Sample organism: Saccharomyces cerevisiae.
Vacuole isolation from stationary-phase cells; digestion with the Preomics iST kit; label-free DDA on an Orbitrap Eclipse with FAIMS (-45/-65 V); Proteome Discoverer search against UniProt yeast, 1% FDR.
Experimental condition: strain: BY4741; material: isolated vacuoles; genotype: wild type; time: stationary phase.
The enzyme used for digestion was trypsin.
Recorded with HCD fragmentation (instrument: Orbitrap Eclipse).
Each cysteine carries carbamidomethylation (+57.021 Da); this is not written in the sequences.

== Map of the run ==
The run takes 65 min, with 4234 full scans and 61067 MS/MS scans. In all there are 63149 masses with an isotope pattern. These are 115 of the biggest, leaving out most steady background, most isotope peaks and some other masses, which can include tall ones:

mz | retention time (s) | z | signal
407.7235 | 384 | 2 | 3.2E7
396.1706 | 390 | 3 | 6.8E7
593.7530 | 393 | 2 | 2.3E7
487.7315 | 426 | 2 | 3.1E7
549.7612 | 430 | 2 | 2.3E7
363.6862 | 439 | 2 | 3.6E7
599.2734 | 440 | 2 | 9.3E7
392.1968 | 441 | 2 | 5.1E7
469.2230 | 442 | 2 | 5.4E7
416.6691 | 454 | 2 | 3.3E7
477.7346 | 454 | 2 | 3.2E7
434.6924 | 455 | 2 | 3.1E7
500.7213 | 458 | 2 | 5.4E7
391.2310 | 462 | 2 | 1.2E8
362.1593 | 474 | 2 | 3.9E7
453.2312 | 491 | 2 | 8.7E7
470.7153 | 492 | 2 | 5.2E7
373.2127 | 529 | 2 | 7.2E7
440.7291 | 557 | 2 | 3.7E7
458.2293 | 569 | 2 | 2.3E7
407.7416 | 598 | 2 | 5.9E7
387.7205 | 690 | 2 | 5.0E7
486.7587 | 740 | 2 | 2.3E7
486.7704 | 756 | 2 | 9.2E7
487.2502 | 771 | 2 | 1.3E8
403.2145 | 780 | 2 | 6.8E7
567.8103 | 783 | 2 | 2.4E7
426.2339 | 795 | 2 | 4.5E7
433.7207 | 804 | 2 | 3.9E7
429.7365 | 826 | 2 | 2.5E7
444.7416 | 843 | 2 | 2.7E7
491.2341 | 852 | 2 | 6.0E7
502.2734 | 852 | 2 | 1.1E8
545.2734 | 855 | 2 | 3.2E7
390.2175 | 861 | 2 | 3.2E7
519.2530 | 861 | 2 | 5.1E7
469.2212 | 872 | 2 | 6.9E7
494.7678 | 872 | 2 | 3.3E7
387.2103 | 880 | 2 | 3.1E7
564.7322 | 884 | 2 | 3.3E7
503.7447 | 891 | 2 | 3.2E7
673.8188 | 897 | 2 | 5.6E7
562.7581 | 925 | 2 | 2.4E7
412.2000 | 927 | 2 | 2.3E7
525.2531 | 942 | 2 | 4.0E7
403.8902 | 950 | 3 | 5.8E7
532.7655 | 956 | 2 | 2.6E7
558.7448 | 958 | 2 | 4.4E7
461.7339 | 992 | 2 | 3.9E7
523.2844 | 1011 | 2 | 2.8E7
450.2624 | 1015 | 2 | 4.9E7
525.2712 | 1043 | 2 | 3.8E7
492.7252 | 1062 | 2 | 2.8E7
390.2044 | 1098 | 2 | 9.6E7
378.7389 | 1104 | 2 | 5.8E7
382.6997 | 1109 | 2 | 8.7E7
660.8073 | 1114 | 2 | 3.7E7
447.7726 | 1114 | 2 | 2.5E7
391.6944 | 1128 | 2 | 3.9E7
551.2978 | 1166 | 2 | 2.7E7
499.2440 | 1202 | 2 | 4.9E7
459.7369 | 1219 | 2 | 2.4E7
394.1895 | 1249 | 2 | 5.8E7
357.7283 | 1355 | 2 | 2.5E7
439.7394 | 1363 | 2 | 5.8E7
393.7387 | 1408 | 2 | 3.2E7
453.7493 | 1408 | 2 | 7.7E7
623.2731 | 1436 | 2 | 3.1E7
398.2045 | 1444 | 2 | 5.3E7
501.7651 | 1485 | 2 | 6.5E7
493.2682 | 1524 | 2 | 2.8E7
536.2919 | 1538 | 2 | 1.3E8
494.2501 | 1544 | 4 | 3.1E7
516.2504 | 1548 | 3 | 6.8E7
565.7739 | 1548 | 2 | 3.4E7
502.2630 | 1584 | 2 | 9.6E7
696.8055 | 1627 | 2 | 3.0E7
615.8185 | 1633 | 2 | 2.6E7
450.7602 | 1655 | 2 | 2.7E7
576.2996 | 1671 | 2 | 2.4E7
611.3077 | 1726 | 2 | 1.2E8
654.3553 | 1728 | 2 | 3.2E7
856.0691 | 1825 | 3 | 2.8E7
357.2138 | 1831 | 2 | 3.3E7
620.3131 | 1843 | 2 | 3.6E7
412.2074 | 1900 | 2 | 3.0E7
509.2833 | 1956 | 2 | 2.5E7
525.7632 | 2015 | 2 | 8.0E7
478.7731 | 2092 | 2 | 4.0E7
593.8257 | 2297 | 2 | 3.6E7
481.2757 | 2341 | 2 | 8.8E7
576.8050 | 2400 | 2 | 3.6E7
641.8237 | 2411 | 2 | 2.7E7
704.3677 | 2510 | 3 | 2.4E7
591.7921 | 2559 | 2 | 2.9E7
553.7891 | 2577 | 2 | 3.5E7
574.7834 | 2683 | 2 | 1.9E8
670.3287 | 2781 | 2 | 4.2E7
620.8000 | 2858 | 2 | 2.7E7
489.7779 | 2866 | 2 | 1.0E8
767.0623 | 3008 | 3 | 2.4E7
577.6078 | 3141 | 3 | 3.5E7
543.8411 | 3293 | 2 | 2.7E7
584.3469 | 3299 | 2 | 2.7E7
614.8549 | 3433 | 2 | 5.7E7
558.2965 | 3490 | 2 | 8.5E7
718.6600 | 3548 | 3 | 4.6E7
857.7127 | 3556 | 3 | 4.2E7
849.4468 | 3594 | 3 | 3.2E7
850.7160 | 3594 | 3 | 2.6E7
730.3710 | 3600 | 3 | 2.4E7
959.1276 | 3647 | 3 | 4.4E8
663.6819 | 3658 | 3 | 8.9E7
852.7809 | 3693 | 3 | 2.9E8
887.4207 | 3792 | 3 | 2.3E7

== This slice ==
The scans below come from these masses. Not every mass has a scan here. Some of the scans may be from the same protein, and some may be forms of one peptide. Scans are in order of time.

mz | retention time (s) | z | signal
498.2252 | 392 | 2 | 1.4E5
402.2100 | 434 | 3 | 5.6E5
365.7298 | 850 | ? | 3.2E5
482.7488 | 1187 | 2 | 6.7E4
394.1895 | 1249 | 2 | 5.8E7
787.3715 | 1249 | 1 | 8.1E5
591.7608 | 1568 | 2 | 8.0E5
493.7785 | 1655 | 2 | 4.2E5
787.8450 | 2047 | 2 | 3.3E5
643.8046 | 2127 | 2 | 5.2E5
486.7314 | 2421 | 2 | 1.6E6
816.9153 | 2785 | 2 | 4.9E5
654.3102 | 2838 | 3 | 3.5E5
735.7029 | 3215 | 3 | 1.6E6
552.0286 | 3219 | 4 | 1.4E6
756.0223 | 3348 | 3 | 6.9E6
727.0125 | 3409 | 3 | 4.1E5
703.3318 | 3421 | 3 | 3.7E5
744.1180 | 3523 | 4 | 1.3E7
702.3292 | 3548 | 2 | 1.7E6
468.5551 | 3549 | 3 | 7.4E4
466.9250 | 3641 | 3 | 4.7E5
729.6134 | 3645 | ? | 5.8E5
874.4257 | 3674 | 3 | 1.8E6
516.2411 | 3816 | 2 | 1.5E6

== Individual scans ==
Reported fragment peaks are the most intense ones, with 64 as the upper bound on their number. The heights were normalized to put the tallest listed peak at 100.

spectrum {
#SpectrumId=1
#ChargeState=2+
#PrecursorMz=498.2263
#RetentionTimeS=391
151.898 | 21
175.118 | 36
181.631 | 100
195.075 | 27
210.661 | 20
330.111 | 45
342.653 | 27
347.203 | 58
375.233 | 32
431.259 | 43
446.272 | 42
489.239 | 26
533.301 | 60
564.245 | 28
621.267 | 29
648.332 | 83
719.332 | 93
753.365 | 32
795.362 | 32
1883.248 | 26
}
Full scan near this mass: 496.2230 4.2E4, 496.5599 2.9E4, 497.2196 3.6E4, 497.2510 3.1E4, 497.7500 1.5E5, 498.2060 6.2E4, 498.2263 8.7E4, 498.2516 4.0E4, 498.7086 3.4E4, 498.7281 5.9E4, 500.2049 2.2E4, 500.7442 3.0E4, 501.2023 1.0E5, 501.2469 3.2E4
Proposed peptides: {"EAM(ox)DSVATR": "99%"}
Protein: Phosphatidylethanolamine N-methyltransferase (CHO2, P05374)
Peak assignments: 175.118: y1, 330.111: b3-H2O, 347.203: y3, 446.272: y4, 533.301: y5, 648.332: y6, 795.362: y7

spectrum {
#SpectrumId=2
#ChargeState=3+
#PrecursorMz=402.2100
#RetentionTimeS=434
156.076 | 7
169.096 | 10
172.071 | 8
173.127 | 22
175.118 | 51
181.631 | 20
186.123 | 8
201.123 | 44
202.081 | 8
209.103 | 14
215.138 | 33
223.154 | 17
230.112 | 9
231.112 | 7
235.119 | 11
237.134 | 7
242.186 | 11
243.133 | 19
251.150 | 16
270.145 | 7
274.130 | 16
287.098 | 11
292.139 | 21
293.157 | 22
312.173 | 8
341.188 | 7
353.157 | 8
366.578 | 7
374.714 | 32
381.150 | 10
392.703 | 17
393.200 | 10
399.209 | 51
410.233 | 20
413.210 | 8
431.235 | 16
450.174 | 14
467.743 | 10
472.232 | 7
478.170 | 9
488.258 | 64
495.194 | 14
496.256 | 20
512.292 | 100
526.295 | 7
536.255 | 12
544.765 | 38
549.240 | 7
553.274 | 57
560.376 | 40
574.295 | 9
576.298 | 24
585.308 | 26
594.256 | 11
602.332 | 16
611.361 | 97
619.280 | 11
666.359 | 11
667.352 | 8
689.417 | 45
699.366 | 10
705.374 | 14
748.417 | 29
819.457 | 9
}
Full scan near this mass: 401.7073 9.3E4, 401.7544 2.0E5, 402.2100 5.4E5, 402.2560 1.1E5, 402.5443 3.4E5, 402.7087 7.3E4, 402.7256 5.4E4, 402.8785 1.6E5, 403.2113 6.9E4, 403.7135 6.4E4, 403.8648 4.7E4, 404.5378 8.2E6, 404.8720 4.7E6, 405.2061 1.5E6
Proposed peptides: {"VNGDAHVISHR": "99%"}
Protein: Phosphatidylethanolamine N-methyltransferase (CHO2, P05374)
Peak assignments: 172.071: internal NG, 173.127: internal IS-CO, 175.118: y1, 186.123: a2, 201.123: internal IS, 209.103: internal AH, 237.134: internal HV, 287.098: internal NGD, 312.173: y2, 374.714: y6^2, 381.150: internal GDAH, 399.209: y3, 410.233: y7^2, 467.743: y8^2, 496.256: y9^2, 512.292: y4, 544.765: y10-NH3^2, 553.274: y10^2, 594.256: b6, 611.361: y5, 748.417: y6, 819.457: y7

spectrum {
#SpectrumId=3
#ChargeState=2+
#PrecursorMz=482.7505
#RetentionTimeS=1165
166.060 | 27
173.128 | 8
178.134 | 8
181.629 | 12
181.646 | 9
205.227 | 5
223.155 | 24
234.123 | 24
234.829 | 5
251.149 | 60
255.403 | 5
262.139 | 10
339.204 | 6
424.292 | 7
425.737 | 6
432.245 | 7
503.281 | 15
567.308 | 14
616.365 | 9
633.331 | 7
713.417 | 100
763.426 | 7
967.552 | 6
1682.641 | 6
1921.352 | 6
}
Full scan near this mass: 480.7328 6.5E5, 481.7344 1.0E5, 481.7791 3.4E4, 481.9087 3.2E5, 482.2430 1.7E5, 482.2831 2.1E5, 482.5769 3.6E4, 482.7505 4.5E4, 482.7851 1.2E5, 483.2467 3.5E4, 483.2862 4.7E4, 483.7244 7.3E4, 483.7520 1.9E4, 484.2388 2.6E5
Proposed peptides: no peptide assigned

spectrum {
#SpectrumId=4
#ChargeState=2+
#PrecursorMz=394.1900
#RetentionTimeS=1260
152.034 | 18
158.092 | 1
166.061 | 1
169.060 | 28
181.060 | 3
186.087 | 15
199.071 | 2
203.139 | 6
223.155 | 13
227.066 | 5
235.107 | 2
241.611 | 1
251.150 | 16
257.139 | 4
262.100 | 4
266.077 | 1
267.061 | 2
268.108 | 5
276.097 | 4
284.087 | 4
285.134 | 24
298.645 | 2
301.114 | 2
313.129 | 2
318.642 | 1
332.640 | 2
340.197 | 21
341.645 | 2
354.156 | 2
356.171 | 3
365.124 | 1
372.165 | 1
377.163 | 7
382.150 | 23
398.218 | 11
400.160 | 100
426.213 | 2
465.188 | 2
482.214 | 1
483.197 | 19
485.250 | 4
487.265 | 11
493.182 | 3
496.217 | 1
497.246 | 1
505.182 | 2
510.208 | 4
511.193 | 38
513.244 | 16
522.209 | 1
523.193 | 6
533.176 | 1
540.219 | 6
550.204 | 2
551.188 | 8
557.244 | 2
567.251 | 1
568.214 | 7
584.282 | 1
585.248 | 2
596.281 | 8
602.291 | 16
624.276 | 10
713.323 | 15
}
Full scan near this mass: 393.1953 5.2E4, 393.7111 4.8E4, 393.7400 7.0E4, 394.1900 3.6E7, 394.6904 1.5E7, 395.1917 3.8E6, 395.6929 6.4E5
Proposed peptides: {"GQDFHIA": "95%"}
Protein: Carboxypeptidase Y (PRC1, P00729)
Peak assignments: 158.092: a2, 169.060: b2-NH3, 186.087: b2, 203.139: y2, 284.087: b3-NH3, 301.114: b3, 340.197: y3, 398.218: internal FHI, 400.160: internal DFH, 487.265: y4, 513.244: internal DFHI, 568.214: b5-NH3, 584.282: y5-H2O, 602.291: y5, 713.323: y6-NH3

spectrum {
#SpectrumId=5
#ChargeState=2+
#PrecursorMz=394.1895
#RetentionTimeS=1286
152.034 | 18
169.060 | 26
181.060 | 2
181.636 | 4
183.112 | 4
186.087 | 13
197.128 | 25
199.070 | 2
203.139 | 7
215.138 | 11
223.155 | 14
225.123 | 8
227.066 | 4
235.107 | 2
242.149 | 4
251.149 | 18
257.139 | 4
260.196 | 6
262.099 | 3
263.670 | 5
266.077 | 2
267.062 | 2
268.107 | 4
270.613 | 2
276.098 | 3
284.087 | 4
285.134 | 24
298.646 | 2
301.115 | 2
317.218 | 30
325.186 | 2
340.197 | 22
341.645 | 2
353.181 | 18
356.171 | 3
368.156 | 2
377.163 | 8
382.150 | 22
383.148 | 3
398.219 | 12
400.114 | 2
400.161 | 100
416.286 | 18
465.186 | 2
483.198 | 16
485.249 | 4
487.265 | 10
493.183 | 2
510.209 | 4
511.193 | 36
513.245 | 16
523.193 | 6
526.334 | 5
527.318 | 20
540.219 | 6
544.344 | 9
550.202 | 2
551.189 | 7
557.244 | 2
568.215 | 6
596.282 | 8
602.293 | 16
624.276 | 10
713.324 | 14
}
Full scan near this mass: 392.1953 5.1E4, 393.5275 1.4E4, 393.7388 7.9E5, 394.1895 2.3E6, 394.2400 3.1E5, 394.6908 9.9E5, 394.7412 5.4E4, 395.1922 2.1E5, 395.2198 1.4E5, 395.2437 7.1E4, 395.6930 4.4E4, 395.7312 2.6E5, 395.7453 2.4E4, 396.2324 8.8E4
Same precursor as scan 4 and at about the same time. Recurring here: scan 4's b2, b3, y2, y3, y4 and y5.
Proposed peptides: {"GQDFHIA": "90%"}
Protein: Carboxypeptidase Y (PRC1, P00729)
Peak assignments: 169.060: b2-NH3, 186.087: b2, 203.139: y2, 284.087: b3-NH3, 301.115: b3, 340.197: y3, 487.265: y4, 568.215: b5-NH3, 602.293: y5, 713.324: y6-NH3

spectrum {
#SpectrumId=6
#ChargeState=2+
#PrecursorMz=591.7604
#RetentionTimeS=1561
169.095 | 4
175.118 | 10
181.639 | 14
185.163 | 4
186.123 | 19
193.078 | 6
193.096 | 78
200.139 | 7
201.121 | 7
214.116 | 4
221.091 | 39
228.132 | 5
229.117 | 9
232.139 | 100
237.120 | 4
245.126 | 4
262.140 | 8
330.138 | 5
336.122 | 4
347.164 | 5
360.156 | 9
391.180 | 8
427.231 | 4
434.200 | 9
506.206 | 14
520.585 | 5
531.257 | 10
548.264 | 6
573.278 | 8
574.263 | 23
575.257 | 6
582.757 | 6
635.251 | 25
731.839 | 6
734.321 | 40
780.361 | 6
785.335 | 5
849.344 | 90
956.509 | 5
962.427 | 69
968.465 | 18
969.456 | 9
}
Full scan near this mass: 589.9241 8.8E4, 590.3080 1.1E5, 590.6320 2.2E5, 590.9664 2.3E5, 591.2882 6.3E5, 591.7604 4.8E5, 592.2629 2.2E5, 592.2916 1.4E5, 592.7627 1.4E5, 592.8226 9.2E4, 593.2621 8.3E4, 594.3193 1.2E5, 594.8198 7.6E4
Proposed peptides: {"GYLDVEDEDK": "99%"}
Protein: Carboxypeptidase Y (PRC1, P00729)
Peak assignments: 193.096: a2, 201.121: internal LD-CO, 221.091: b2, 229.117: internal LD, 262.140: y2, 391.180: y3, 506.206: y4, 548.264: b5, 582.757: parent-H2O^2, 635.251: y5, 734.321: y6, 849.344: y7, 962.427: y8

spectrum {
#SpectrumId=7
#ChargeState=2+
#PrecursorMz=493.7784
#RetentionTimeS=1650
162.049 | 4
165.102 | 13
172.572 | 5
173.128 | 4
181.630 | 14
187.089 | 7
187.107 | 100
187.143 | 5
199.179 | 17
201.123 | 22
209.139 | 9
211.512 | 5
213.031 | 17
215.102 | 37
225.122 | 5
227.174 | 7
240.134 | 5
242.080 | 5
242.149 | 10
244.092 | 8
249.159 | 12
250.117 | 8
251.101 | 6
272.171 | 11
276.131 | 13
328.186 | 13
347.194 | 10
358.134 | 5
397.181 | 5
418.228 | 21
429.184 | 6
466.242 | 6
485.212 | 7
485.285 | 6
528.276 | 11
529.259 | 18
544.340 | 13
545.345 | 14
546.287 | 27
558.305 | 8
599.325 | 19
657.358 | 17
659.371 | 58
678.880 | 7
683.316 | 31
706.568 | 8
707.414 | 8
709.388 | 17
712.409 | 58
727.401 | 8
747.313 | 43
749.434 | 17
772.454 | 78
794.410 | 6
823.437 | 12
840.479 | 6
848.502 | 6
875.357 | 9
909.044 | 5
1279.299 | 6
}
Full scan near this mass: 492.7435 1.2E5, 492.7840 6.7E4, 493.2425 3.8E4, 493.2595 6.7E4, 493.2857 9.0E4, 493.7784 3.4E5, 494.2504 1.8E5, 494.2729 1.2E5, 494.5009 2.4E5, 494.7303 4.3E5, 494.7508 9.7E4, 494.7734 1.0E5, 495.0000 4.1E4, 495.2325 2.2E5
Proposed peptides: {"DVLLQAAEK": "99%"}
Protein: Carboxypeptidase Y (PRC1, P00729)
Peak assignments: 187.107: a2, 215.102: b2, 328.186: b3, 347.194: y3, 418.228: y4, 528.276: y5-H2O, 529.259: y5-NH3, 546.287: y5, 659.371: y6, 772.454: y7

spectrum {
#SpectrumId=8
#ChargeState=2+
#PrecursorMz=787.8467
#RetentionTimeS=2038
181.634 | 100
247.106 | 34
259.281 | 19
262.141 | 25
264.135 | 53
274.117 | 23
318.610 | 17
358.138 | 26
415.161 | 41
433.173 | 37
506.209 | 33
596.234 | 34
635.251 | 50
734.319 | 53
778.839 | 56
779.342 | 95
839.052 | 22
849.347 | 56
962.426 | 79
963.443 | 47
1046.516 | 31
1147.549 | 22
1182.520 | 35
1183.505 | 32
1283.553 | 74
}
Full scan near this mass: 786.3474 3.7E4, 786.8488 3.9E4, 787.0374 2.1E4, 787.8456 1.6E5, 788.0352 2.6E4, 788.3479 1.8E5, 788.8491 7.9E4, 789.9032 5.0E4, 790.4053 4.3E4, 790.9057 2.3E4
Relative to scan 6, this peptide measures about 392.17 Da heavier. Shared peaks include scan 6's y2, y4, y5, y6, y7 and y8.
Proposed peptides: {"QYTGYLDVEDEDK": "99%"}
Protein: Carboxypeptidase Y (PRC1, P00729)
Peak assignments: 262.141: y2, 264.135: a2, 274.117: b2-H2O, 433.173: b4-NH3, 506.209: y4, 596.234: b5-NH3, 635.251: y5, 734.319: y6, 778.839: parent-H2O^2, 779.342: parent-NH3^2, 849.347: y7, 962.426: y8, 1182.520: y10, 1283.553: y11

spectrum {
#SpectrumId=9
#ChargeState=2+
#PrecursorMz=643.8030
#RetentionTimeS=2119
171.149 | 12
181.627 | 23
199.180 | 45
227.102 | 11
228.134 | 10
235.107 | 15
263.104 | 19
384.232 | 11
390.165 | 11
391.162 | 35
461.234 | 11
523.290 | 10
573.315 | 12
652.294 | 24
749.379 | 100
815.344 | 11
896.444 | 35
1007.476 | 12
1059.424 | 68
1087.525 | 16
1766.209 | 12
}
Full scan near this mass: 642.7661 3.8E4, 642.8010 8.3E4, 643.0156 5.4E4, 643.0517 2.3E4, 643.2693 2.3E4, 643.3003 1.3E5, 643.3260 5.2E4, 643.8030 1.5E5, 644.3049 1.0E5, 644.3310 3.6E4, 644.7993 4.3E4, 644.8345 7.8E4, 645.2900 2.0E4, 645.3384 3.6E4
Proposed peptides: {"FDQFPEYVNK": "80%", "none of these": "20%"}
Protein: Carboxypeptidase Y (PRC1, P00729), if the peptide is right
Peak assignments: 227.102: internal PE, 235.107: a2, 263.104: b2, 390.165: internal PEY, 391.162: b3, 523.290: y4, 749.379: y6, 896.444: y7, 1007.476: y8-NH3

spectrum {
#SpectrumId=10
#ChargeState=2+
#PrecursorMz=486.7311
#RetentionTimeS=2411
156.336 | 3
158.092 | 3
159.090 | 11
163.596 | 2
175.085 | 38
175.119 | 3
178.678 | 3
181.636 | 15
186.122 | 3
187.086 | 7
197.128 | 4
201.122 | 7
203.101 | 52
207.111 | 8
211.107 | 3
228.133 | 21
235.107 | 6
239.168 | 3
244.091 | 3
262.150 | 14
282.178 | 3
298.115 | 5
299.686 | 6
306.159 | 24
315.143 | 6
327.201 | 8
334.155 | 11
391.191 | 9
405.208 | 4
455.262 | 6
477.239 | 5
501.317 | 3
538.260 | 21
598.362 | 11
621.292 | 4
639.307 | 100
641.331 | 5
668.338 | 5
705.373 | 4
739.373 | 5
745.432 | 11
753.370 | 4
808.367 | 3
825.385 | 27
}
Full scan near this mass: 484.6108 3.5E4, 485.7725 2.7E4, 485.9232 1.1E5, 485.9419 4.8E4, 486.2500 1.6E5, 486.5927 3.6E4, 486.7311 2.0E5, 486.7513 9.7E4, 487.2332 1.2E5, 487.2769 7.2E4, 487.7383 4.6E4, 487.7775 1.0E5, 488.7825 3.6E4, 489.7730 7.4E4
Proposed peptides: {"FWTFESR": "99%"}
Protein: Carboxypeptidase Y (PRC1, P00729)
Peak assignments: 158.092: y1-NH3, 159.090: W immonium, 175.119: y1, 262.150: y2, 306.159: a2, 334.155: b2, 391.191: y3, 538.260: y4, 621.292: y5-H2O, 639.307: y5, 825.385: y6

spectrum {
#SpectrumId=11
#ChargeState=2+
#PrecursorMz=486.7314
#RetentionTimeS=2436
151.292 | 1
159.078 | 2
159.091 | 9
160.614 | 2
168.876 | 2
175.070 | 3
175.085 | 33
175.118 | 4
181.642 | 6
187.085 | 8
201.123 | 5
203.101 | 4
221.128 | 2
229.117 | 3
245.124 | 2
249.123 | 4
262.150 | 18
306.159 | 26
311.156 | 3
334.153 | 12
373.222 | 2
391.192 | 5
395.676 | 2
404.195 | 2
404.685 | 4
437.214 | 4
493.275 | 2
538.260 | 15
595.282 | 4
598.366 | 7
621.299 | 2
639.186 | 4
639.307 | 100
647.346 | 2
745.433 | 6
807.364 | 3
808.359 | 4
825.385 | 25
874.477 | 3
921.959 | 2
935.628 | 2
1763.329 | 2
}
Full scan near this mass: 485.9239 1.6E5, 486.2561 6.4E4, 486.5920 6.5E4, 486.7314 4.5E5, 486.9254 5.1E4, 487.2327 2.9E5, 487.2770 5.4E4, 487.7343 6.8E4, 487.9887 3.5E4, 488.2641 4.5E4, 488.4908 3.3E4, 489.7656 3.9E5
The same precursor as scan 10 and at about the same time. The peaks in common include scan 10's b2, y1, y2, y3, y4, y5 and y6.
Proposed peptides: {"FWTFESR": "99%"}
Protein: Carboxypeptidase Y (PRC1, P00729)
Peak assignments: 159.091: W immonium, 175.118: y1, 221.128: internal TF-CO, 245.124: y2-NH3, 249.123: internal TF, 262.150: y2, 306.159: a2, 311.156: y5-H2O^2, 334.153: b2, 391.192: y3, 404.195: y6-H2O^2, 404.685: y6-NH3^2, 538.260: y4, 621.299: y5-H2O, 639.307: y5, 808.359: y6-NH3, 825.385: y6

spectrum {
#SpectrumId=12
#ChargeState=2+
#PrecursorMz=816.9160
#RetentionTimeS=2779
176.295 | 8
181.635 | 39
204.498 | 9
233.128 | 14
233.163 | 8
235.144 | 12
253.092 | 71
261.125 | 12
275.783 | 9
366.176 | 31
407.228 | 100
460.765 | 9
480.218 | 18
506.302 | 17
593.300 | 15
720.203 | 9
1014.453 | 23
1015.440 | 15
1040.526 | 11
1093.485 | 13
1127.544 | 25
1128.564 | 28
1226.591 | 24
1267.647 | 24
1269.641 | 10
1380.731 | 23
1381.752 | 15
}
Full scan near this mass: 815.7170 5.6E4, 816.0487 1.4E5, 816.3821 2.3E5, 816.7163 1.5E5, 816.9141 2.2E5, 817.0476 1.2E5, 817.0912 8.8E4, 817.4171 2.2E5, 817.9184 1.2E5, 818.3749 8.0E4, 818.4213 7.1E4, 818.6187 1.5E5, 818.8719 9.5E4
Proposed peptides: unassigned

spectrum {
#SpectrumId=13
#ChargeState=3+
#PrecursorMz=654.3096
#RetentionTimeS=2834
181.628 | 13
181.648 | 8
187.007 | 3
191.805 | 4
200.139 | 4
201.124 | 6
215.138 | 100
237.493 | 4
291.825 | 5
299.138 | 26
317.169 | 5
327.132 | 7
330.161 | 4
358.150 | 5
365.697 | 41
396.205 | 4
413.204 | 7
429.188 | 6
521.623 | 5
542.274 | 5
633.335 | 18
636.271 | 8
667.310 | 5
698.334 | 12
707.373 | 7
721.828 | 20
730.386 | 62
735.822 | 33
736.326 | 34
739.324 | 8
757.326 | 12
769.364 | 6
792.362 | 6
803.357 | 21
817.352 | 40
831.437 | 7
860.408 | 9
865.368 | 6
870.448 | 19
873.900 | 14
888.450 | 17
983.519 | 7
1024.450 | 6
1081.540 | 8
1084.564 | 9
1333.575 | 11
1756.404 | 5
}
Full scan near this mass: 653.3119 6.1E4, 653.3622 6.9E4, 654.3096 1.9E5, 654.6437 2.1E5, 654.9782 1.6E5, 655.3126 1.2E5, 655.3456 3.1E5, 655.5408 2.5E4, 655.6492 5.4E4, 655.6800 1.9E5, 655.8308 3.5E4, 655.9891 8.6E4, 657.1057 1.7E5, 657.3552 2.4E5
Proposed peptides: {"GQDFHIAGESYAGHYIPV": "85%", "none of these": "15%"}
Protein: Carboxypeptidase Y (PRC1, P00729)
Peak assignments: 215.138: y2, 358.150: internal GHY, 429.188: internal YAGH, 698.334: b6, 735.822: b14^2, 736.326: b14^2 isotope, 769.364: b7, 817.352: b15^2, 865.368: b16-NH3^2, 873.900: b16^2, 1024.450: b10-H2O, 1333.575: b13

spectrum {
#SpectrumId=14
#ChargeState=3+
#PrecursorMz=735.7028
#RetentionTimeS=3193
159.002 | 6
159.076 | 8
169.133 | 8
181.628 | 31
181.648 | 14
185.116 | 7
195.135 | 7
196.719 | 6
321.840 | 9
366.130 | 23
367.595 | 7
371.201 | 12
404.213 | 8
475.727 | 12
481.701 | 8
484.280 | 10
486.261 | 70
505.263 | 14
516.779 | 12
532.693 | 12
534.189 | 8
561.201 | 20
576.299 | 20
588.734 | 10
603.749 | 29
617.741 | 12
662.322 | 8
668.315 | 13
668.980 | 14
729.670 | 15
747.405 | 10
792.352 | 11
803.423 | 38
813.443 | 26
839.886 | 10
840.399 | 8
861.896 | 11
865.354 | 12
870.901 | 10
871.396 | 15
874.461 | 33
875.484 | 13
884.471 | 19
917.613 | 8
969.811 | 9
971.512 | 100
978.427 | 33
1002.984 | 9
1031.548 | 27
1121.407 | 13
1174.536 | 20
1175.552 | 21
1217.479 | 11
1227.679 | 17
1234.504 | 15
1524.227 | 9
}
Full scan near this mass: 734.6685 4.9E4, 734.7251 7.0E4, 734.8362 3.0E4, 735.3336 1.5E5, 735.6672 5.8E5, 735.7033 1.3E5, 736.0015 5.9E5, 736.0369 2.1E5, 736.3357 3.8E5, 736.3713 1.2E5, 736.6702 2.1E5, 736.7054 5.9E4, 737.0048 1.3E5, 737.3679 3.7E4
Proposed peptides: {"GESYAGHYIPVFASEILSHK": "90%"}
Protein: Carboxypeptidase Y (PRC1, P00729)
Peak assignments: 159.076: a2, 371.201: y3, 484.280: y4, 813.443: y7, 865.354: b8, 884.471: y8, 978.427: b9, 1031.548: y9, 1174.536: b11, 1227.679: y11

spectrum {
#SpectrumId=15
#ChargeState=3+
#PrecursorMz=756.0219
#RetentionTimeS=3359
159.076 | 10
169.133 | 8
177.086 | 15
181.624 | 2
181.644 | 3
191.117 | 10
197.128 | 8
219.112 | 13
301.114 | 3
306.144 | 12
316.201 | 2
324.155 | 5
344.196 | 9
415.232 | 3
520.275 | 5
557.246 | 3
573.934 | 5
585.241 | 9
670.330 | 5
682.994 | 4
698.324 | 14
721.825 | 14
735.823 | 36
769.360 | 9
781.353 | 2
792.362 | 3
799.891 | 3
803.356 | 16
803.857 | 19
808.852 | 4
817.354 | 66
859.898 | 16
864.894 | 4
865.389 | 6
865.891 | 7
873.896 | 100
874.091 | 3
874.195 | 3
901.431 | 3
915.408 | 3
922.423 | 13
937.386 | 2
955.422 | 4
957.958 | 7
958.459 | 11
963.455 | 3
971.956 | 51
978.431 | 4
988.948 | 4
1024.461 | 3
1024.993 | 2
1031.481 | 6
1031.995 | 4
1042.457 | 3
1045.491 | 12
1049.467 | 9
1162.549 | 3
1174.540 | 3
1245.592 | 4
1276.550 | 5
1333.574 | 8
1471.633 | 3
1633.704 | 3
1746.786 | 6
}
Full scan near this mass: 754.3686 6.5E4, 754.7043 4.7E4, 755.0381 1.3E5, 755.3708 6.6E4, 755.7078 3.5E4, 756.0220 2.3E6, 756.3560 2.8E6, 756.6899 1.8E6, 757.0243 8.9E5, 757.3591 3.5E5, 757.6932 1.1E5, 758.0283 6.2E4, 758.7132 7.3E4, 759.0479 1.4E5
Compared with scan 13, the neutral mass is about 305.14 Da heavier. Recurring here: that scan's b6, b7, b13, b14^2, b15^2 and b16^2. Moved by the same mass: scan 13's y2 to 520.275 (y5 here).
Proposed peptides: {"GQDFHIAGESYAGHYIPVFAS": "99%"}
Protein: Carboxypeptidase Y (PRC1, P00729)
Peak assignments: 159.076: y2-H2O, 169.133: internal PV-CO, 177.086: y2, 191.117: internal FA-CO, 197.128: internal PV, 219.112: internal FA, 301.114: b3, 306.144: y3-H2O, 324.155: y3, 344.196: internal PVF, 415.232: internal PVFA, 520.275: y5, 557.246: a5, 585.241: b5, 670.330: a6, 698.324: b6, 735.823: b14^2, 769.360: b7, 817.354: b15^2, 864.894: b16-H2O^2, 865.389: b16-NH3^2, 865.891: b16-NH3^2 isotope, 873.896: b16^2, 922.423: b17^2, 955.422: b9, 971.956: b18^2, 1042.457: b10, 1045.491: b19^2, 1276.550: b12, 1333.574: b13, 1633.704: b15, 1746.786: b16

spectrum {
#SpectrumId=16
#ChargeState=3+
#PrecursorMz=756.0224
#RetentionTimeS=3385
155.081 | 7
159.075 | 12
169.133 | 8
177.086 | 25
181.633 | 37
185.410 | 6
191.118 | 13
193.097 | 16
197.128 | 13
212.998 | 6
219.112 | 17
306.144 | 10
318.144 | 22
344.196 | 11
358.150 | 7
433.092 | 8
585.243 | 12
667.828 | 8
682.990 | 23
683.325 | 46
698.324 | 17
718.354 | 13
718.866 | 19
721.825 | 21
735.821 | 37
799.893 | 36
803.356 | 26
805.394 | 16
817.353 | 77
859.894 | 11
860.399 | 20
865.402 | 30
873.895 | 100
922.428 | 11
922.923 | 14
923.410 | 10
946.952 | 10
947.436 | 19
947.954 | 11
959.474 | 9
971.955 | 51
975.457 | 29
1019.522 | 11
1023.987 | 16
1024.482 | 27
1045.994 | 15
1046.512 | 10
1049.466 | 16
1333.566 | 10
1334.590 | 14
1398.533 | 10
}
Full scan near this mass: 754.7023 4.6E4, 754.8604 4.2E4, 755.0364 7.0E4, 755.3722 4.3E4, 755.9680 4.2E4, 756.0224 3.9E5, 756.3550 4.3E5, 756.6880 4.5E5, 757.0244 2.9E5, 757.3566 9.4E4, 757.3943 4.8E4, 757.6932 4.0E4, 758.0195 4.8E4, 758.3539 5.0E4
Same precursor as scan 15 and at about the same time. Recurring here: scan 15's b6, b13, b14^2, b15^2, b16^2, b17^2, b18^2 and y2.
Proposed peptides: {"GQDFHIAGESYAGHYIPVFAS": "90%"}
Protein: Carboxypeptidase Y (PRC1, P00729)
Peak assignments: 159.075: y2-H2O, 177.086: y2, 306.144: y3-H2O, 344.196: internal PVF, 358.150: internal GHY, 585.243: b5, 698.324: b6, 735.821: b14^2, 817.353: b15^2, 873.895: b16^2, 922.428: b17^2, 922.923: b17^2 isotope, 971.955: b18^2, 1333.566: b13

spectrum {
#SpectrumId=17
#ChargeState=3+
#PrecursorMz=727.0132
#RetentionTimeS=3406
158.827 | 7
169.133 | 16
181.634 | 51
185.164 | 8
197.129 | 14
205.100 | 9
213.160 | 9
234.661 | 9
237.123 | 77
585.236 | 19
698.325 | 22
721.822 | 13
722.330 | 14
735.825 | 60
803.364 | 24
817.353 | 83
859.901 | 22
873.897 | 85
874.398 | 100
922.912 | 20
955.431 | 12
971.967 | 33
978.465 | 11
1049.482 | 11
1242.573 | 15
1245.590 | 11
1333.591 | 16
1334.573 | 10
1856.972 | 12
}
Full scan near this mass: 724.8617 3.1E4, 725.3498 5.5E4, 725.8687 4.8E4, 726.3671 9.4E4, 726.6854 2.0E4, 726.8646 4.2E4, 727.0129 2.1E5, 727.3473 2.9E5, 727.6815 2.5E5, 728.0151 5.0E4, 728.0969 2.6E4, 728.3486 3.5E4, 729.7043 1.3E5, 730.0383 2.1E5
Against scan 15, this peptide measures about 87.03 Da lighter. Recurring here: that scan's b5, b6, b9, b13, b14^2, b15^2, b16^2 and b18^2. Shifted by that mass: scan 15's y3 to 237.123 (y2 here).
Proposed peptides: {"GQDFHIAGESYAGHYIPVFA": "90%"}
Protein: Carboxypeptidase Y (PRC1, P00729)
Peak assignments: 169.133: internal PV-CO, 197.129: internal PV, 237.123: y2, 585.236: b5, 698.325: b6, 735.825: b14^2, 817.353: b15^2, 873.897: b16^2, 874.398: b16^2 isotope, 955.431: b9, 971.967: b18^2, 1333.591: b13

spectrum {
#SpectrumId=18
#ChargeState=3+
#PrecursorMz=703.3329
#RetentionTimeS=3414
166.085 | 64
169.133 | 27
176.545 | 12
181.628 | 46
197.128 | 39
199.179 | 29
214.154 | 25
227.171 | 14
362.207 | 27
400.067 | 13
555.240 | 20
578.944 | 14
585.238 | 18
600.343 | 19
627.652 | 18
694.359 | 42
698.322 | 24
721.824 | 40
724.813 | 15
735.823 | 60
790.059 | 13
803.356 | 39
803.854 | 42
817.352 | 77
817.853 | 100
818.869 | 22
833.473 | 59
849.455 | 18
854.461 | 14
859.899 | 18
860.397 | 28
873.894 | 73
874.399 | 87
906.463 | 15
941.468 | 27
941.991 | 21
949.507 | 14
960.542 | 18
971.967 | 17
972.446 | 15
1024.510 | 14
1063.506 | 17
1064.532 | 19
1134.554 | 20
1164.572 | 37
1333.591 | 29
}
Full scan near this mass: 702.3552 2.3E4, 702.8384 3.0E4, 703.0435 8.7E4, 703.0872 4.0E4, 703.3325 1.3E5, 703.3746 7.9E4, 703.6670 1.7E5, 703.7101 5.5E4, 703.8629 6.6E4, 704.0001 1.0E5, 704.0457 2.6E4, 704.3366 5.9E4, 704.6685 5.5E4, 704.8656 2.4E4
Relative to scan 17, the neutral mass is about 71.04 Da lighter. Shared peaks include scan 17's b5, b6, b13, b14^2, b15^2, b16^2 and b18^2. Moved by the same mass: scan 17's y2 to 166.085 (y1 here).
Proposed peptides: {"GQDFHIAGESYAGHYIPVF": "90%"}
Protein: Carboxypeptidase Y (PRC1, P00729)
Peak assignments: 166.085: y1, 362.207: y3, 585.238: b5, 698.322: b6, 735.823: b14^2, 817.352: b15^2, 817.853: b15^2 isotope, 873.894: b16^2, 874.399: b16^2 isotope, 971.967: b18^2, 1333.591: b13

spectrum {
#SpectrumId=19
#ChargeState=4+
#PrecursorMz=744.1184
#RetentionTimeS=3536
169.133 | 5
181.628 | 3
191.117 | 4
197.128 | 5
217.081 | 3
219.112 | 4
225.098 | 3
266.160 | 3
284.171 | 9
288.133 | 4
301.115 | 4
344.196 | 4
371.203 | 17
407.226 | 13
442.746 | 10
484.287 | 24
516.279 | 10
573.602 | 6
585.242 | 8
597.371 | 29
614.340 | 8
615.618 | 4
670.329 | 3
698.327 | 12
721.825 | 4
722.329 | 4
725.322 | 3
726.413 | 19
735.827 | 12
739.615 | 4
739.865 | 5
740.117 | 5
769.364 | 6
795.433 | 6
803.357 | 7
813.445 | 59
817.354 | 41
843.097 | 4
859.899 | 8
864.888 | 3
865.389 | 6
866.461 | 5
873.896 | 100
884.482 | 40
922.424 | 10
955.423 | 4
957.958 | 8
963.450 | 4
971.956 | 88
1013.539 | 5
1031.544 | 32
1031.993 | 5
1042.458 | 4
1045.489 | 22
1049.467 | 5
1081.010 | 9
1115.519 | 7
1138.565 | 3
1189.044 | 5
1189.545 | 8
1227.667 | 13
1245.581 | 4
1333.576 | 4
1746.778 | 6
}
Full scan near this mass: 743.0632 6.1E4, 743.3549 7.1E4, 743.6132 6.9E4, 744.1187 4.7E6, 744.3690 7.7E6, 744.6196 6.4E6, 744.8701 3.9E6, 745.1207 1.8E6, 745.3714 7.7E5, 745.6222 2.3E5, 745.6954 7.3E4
Against scan 16, the neutral mass is about 707.40 Da heavier. Recurring here: that scan's b5, b6, b13, b14^2, b15^2, b16^2, b17^2 and b18^2. Shifted by that mass: that scan's y2 to 884.482 (y8 here).
Proposed peptides: {"GQDFHIAGESYAGHYIPVFASEILSHK": "99%"}
Protein: Carboxypeptidase Y (PRC1, P00729)
Peak assignments: 169.133: internal PV-CO, 191.117: internal FA-CO, 197.128: internal PV, 217.081: internal ES, 219.112: internal FA, 225.098: internal SH, 266.160: y2-H2O, 284.171: y2, 301.115: b3, 344.196: internal PVF, 371.203: y3, 407.226: y7^2, 442.746: y8^2, 484.287: y4, 516.279: y9^2, 585.242: b5, 597.371: y5, 614.340: y11^2, 670.329: a6, 698.327: b6, 726.413: y6, 735.827: b14^2, 739.615: parent-H2O^4, 739.865: parent-NH3^4, 740.117: parent-NH3^4 isotope, 769.364: b7, 795.433: y7-H2O, 813.445: y7, 817.354: b15^2, 864.888: b16-H2O^2, 865.389: b16-NH3^2, 873.896: b16^2, 884.482: y8, 922.424: b17^2, 955.423: b9, 963.450: b18-NH3^2, 971.956: b18^2, 1013.539: y9-H2O, 1031.544: y9, 1042.458: b10, 1045.489: b19^2, 1081.010: b20^2, 1115.519: b21-H2O^2, 1138.565: y21^2, 1189.044: b22^2, 1189.545: b22^2 isotope, 1227.667: y11, 1245.581: b23^2, 1333.576: b13, 1746.778: b16

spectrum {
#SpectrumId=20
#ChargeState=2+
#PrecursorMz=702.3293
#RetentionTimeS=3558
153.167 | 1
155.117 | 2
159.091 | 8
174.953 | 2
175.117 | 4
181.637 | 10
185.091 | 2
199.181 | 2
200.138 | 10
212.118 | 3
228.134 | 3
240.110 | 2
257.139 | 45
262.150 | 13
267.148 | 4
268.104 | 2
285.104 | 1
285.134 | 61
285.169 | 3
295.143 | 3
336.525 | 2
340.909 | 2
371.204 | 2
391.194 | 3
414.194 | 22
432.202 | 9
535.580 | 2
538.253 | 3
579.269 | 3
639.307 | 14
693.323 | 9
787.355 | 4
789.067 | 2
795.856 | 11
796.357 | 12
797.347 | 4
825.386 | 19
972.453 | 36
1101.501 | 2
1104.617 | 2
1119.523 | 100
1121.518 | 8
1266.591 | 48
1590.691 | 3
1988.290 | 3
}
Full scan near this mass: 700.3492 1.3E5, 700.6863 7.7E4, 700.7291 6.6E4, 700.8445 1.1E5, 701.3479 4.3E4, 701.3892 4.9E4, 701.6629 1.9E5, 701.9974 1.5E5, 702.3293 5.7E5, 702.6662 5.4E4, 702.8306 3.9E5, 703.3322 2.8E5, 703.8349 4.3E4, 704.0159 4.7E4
Compared with scan 11, this peptide measures about 431.20 Da heavier. The peaks in common include scan 11's y1, y2, y3, y5 and y6.
Proposed peptides: {"HFFFWTFESR": "99%"}
Protein: Carboxypeptidase Y (PRC1, P00729)
Peak assignments: 159.091: W immonium, 175.117: y1, 257.139: a2, 262.150: y2, 267.148: internal FF-CO, 285.134: b2, 295.143: internal FF, 391.194: y3, 414.194: b3-H2O, 432.202: b3, 579.269: b4, 639.307: y5, 693.323: parent-H2O^2, 825.386: y6, 972.453: y7, 1119.523: y8, 1266.591: y9

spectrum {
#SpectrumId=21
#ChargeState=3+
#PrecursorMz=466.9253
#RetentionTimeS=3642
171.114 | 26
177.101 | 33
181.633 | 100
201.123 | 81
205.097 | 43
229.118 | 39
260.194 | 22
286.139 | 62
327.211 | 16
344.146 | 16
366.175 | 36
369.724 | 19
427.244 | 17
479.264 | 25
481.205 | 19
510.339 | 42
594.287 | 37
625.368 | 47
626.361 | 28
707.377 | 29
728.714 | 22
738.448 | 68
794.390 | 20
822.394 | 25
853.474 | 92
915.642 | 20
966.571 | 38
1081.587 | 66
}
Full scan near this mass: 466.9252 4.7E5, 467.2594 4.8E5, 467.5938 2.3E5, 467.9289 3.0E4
Proposed peptides: {"FGLDLDLDHLLK": "99%"}
Protein: Carboxypeptidase Y (PRC1, P00729)
Peak assignments: 171.114: internal GL, 177.101: a2, 201.123: internal LD-CO, 205.097: b2, 229.118: internal LD, 260.194: y2, 286.139: internal GLD, 344.146: internal DLD, 366.175: internal LDH, 369.724: y6^2, 427.244: y7^2, 479.264: internal LDHL, 481.205: internal DLDH, 510.339: y4, 625.368: y5, 626.361: y11^2, 738.448: y6, 853.474: y7, 966.571: y8, 1081.587: y9

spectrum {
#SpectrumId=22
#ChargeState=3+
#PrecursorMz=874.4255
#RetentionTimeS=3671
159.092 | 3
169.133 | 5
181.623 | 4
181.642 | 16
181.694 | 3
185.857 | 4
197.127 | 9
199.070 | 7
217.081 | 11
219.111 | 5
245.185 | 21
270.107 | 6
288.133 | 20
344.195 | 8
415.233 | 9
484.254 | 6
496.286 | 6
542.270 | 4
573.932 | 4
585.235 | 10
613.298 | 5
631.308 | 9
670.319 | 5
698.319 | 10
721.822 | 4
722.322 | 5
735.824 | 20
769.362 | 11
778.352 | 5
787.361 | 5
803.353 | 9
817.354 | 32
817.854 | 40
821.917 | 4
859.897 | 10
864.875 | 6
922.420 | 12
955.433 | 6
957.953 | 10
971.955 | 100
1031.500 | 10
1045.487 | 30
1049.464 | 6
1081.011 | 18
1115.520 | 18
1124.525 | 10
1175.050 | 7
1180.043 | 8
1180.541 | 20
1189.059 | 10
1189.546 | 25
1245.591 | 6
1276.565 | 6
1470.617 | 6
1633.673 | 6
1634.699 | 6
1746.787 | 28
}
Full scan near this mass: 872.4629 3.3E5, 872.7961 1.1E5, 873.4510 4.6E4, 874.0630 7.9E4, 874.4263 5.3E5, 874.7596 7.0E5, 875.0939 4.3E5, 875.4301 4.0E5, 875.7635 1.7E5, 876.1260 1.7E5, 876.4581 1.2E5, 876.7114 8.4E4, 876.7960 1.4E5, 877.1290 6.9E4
Relative to scan 19, this peptide measures about 352.19 Da lighter. The peaks in common include scan 19's b15^2, b16, b17^2, b18^2, b19^2, b20^2, b22^2 and b23^2. Moved by the same mass: that scan's y5 to 245.185 (y2 here).
Proposed peptides: {"GQDFHIAGESYAGHYIPVFASEIL": "99%"}
Protein: Carboxypeptidase Y (PRC1, P00729)
Peak assignments: 169.133: internal PV-CO, 197.127: internal PV, 199.070: internal ES-H2O, 217.081: internal ES, 219.111: internal FA, 245.185: y2, 344.195: internal PVF, 415.233: internal PVFA, 585.235: b5, 631.308: internal PVFASE, 698.319: b6, 735.824: b14^2, 769.362: b7, 817.354: b15^2, 817.854: b15^2 isotope, 864.875: b16-H2O^2, 922.420: b17^2, 955.433: b9, 971.955: b18^2, 1045.487: b19^2, 1081.011: b20^2, 1115.520: b21-H2O^2, 1124.525: b21^2, 1180.043: b22-H2O^2, 1180.541: b22-NH3^2, 1189.059: b22^2, 1245.591: b23^2, 1276.565: b12, 1470.617: b14, 1633.673: b15, 1746.787: b16

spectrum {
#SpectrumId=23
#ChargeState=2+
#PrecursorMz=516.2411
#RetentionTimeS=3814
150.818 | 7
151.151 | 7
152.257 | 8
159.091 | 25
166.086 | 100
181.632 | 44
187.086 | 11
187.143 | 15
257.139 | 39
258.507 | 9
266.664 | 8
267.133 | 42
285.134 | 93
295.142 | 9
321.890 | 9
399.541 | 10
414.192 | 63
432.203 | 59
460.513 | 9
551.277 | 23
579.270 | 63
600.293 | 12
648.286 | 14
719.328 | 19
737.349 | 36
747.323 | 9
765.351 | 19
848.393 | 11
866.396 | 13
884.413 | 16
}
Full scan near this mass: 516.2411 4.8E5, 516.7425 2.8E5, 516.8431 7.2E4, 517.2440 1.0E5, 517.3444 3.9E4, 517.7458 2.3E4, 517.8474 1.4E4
Compared with scan 20, this peptide measures about 372.18 Da lighter. Shared peaks include scan 20's b2, b3 and b4. Moved by the same mass: that scan's y5 to 267.133 (y2 here).
Proposed peptides: {"HFFFWTF": "98%"}
Protein: Carboxypeptidase Y (PRC1, P00729)
Peak assignments: 159.091: W immonium, 166.086: y1, 257.139: a2, 267.133: y2, 285.134: b2, 295.142: internal FF, 414.192: b3-H2O, 432.203: b3, 551.277: a4, 579.270: b4, 737.349: a5, 765.351: b5, 848.393: b6-H2O, 866.396: b6

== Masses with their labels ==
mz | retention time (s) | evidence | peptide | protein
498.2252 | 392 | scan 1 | EAM(ox)DSVATR | CHO2
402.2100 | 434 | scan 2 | VNGDAHVISHR | CHO2
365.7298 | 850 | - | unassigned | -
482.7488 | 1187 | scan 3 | unassigned | -
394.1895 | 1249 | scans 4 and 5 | GQDFHIA | PRC1
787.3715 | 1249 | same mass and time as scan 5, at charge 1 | GQDFHIA | PRC1
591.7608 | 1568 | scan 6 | GYLDVEDEDK | PRC1
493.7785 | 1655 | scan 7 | DVLLQAAEK | PRC1
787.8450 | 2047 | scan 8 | QYTGYLDVEDEDK | PRC1
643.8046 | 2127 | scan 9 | FDQFPEYVNK (uncertain) | PRC1, if the peptide is right
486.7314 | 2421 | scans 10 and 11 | FWTFESR | PRC1
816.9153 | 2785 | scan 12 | unassigned | -
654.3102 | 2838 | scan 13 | GQDFHIAGESYAGHYIPV | PRC1
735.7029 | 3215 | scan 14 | GESYAGHYIPVFASEILSHK | PRC1
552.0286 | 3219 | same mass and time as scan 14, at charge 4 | GESYAGHYIPVFASEILSHK | PRC1
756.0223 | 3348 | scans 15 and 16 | GQDFHIAGESYAGHYIPVFAS | PRC1
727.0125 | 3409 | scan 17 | GQDFHIAGESYAGHYIPVFA | PRC1
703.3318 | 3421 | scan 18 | GQDFHIAGESYAGHYIPVF | PRC1
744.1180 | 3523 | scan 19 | GQDFHIAGESYAGHYIPVFASEILSHK | PRC1
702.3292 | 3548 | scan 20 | HFFFWTFESR | PRC1
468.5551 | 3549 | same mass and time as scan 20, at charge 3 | HFFFWTFESR | PRC1
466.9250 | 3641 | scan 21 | FGLDLDLDHLLK | PRC1
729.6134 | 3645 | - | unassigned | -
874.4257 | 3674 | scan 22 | GQDFHIAGESYAGHYIPVFASEIL | PRC1
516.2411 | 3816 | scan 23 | HFFFWTF | PRC1

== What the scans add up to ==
- Scans 1 and 2: 2 peptides of Phosphatidylethanolamine N-methyltransferase (CHO2, P05374). These scans cover residues 642-650 and 847-857 of its 869 residues.
- Scans 4, 5, 6, 7, 8, 10, 11, 13, 14, 15, 16, 17, 18, 19, 20, 21, 22 and 23: 15 peptides of Carboxypeptidase Y (PRC1, P00729). These scans cover residues 32-52, 127-149 and 248-274 of its 532 residues. Scan 9 may belong here too.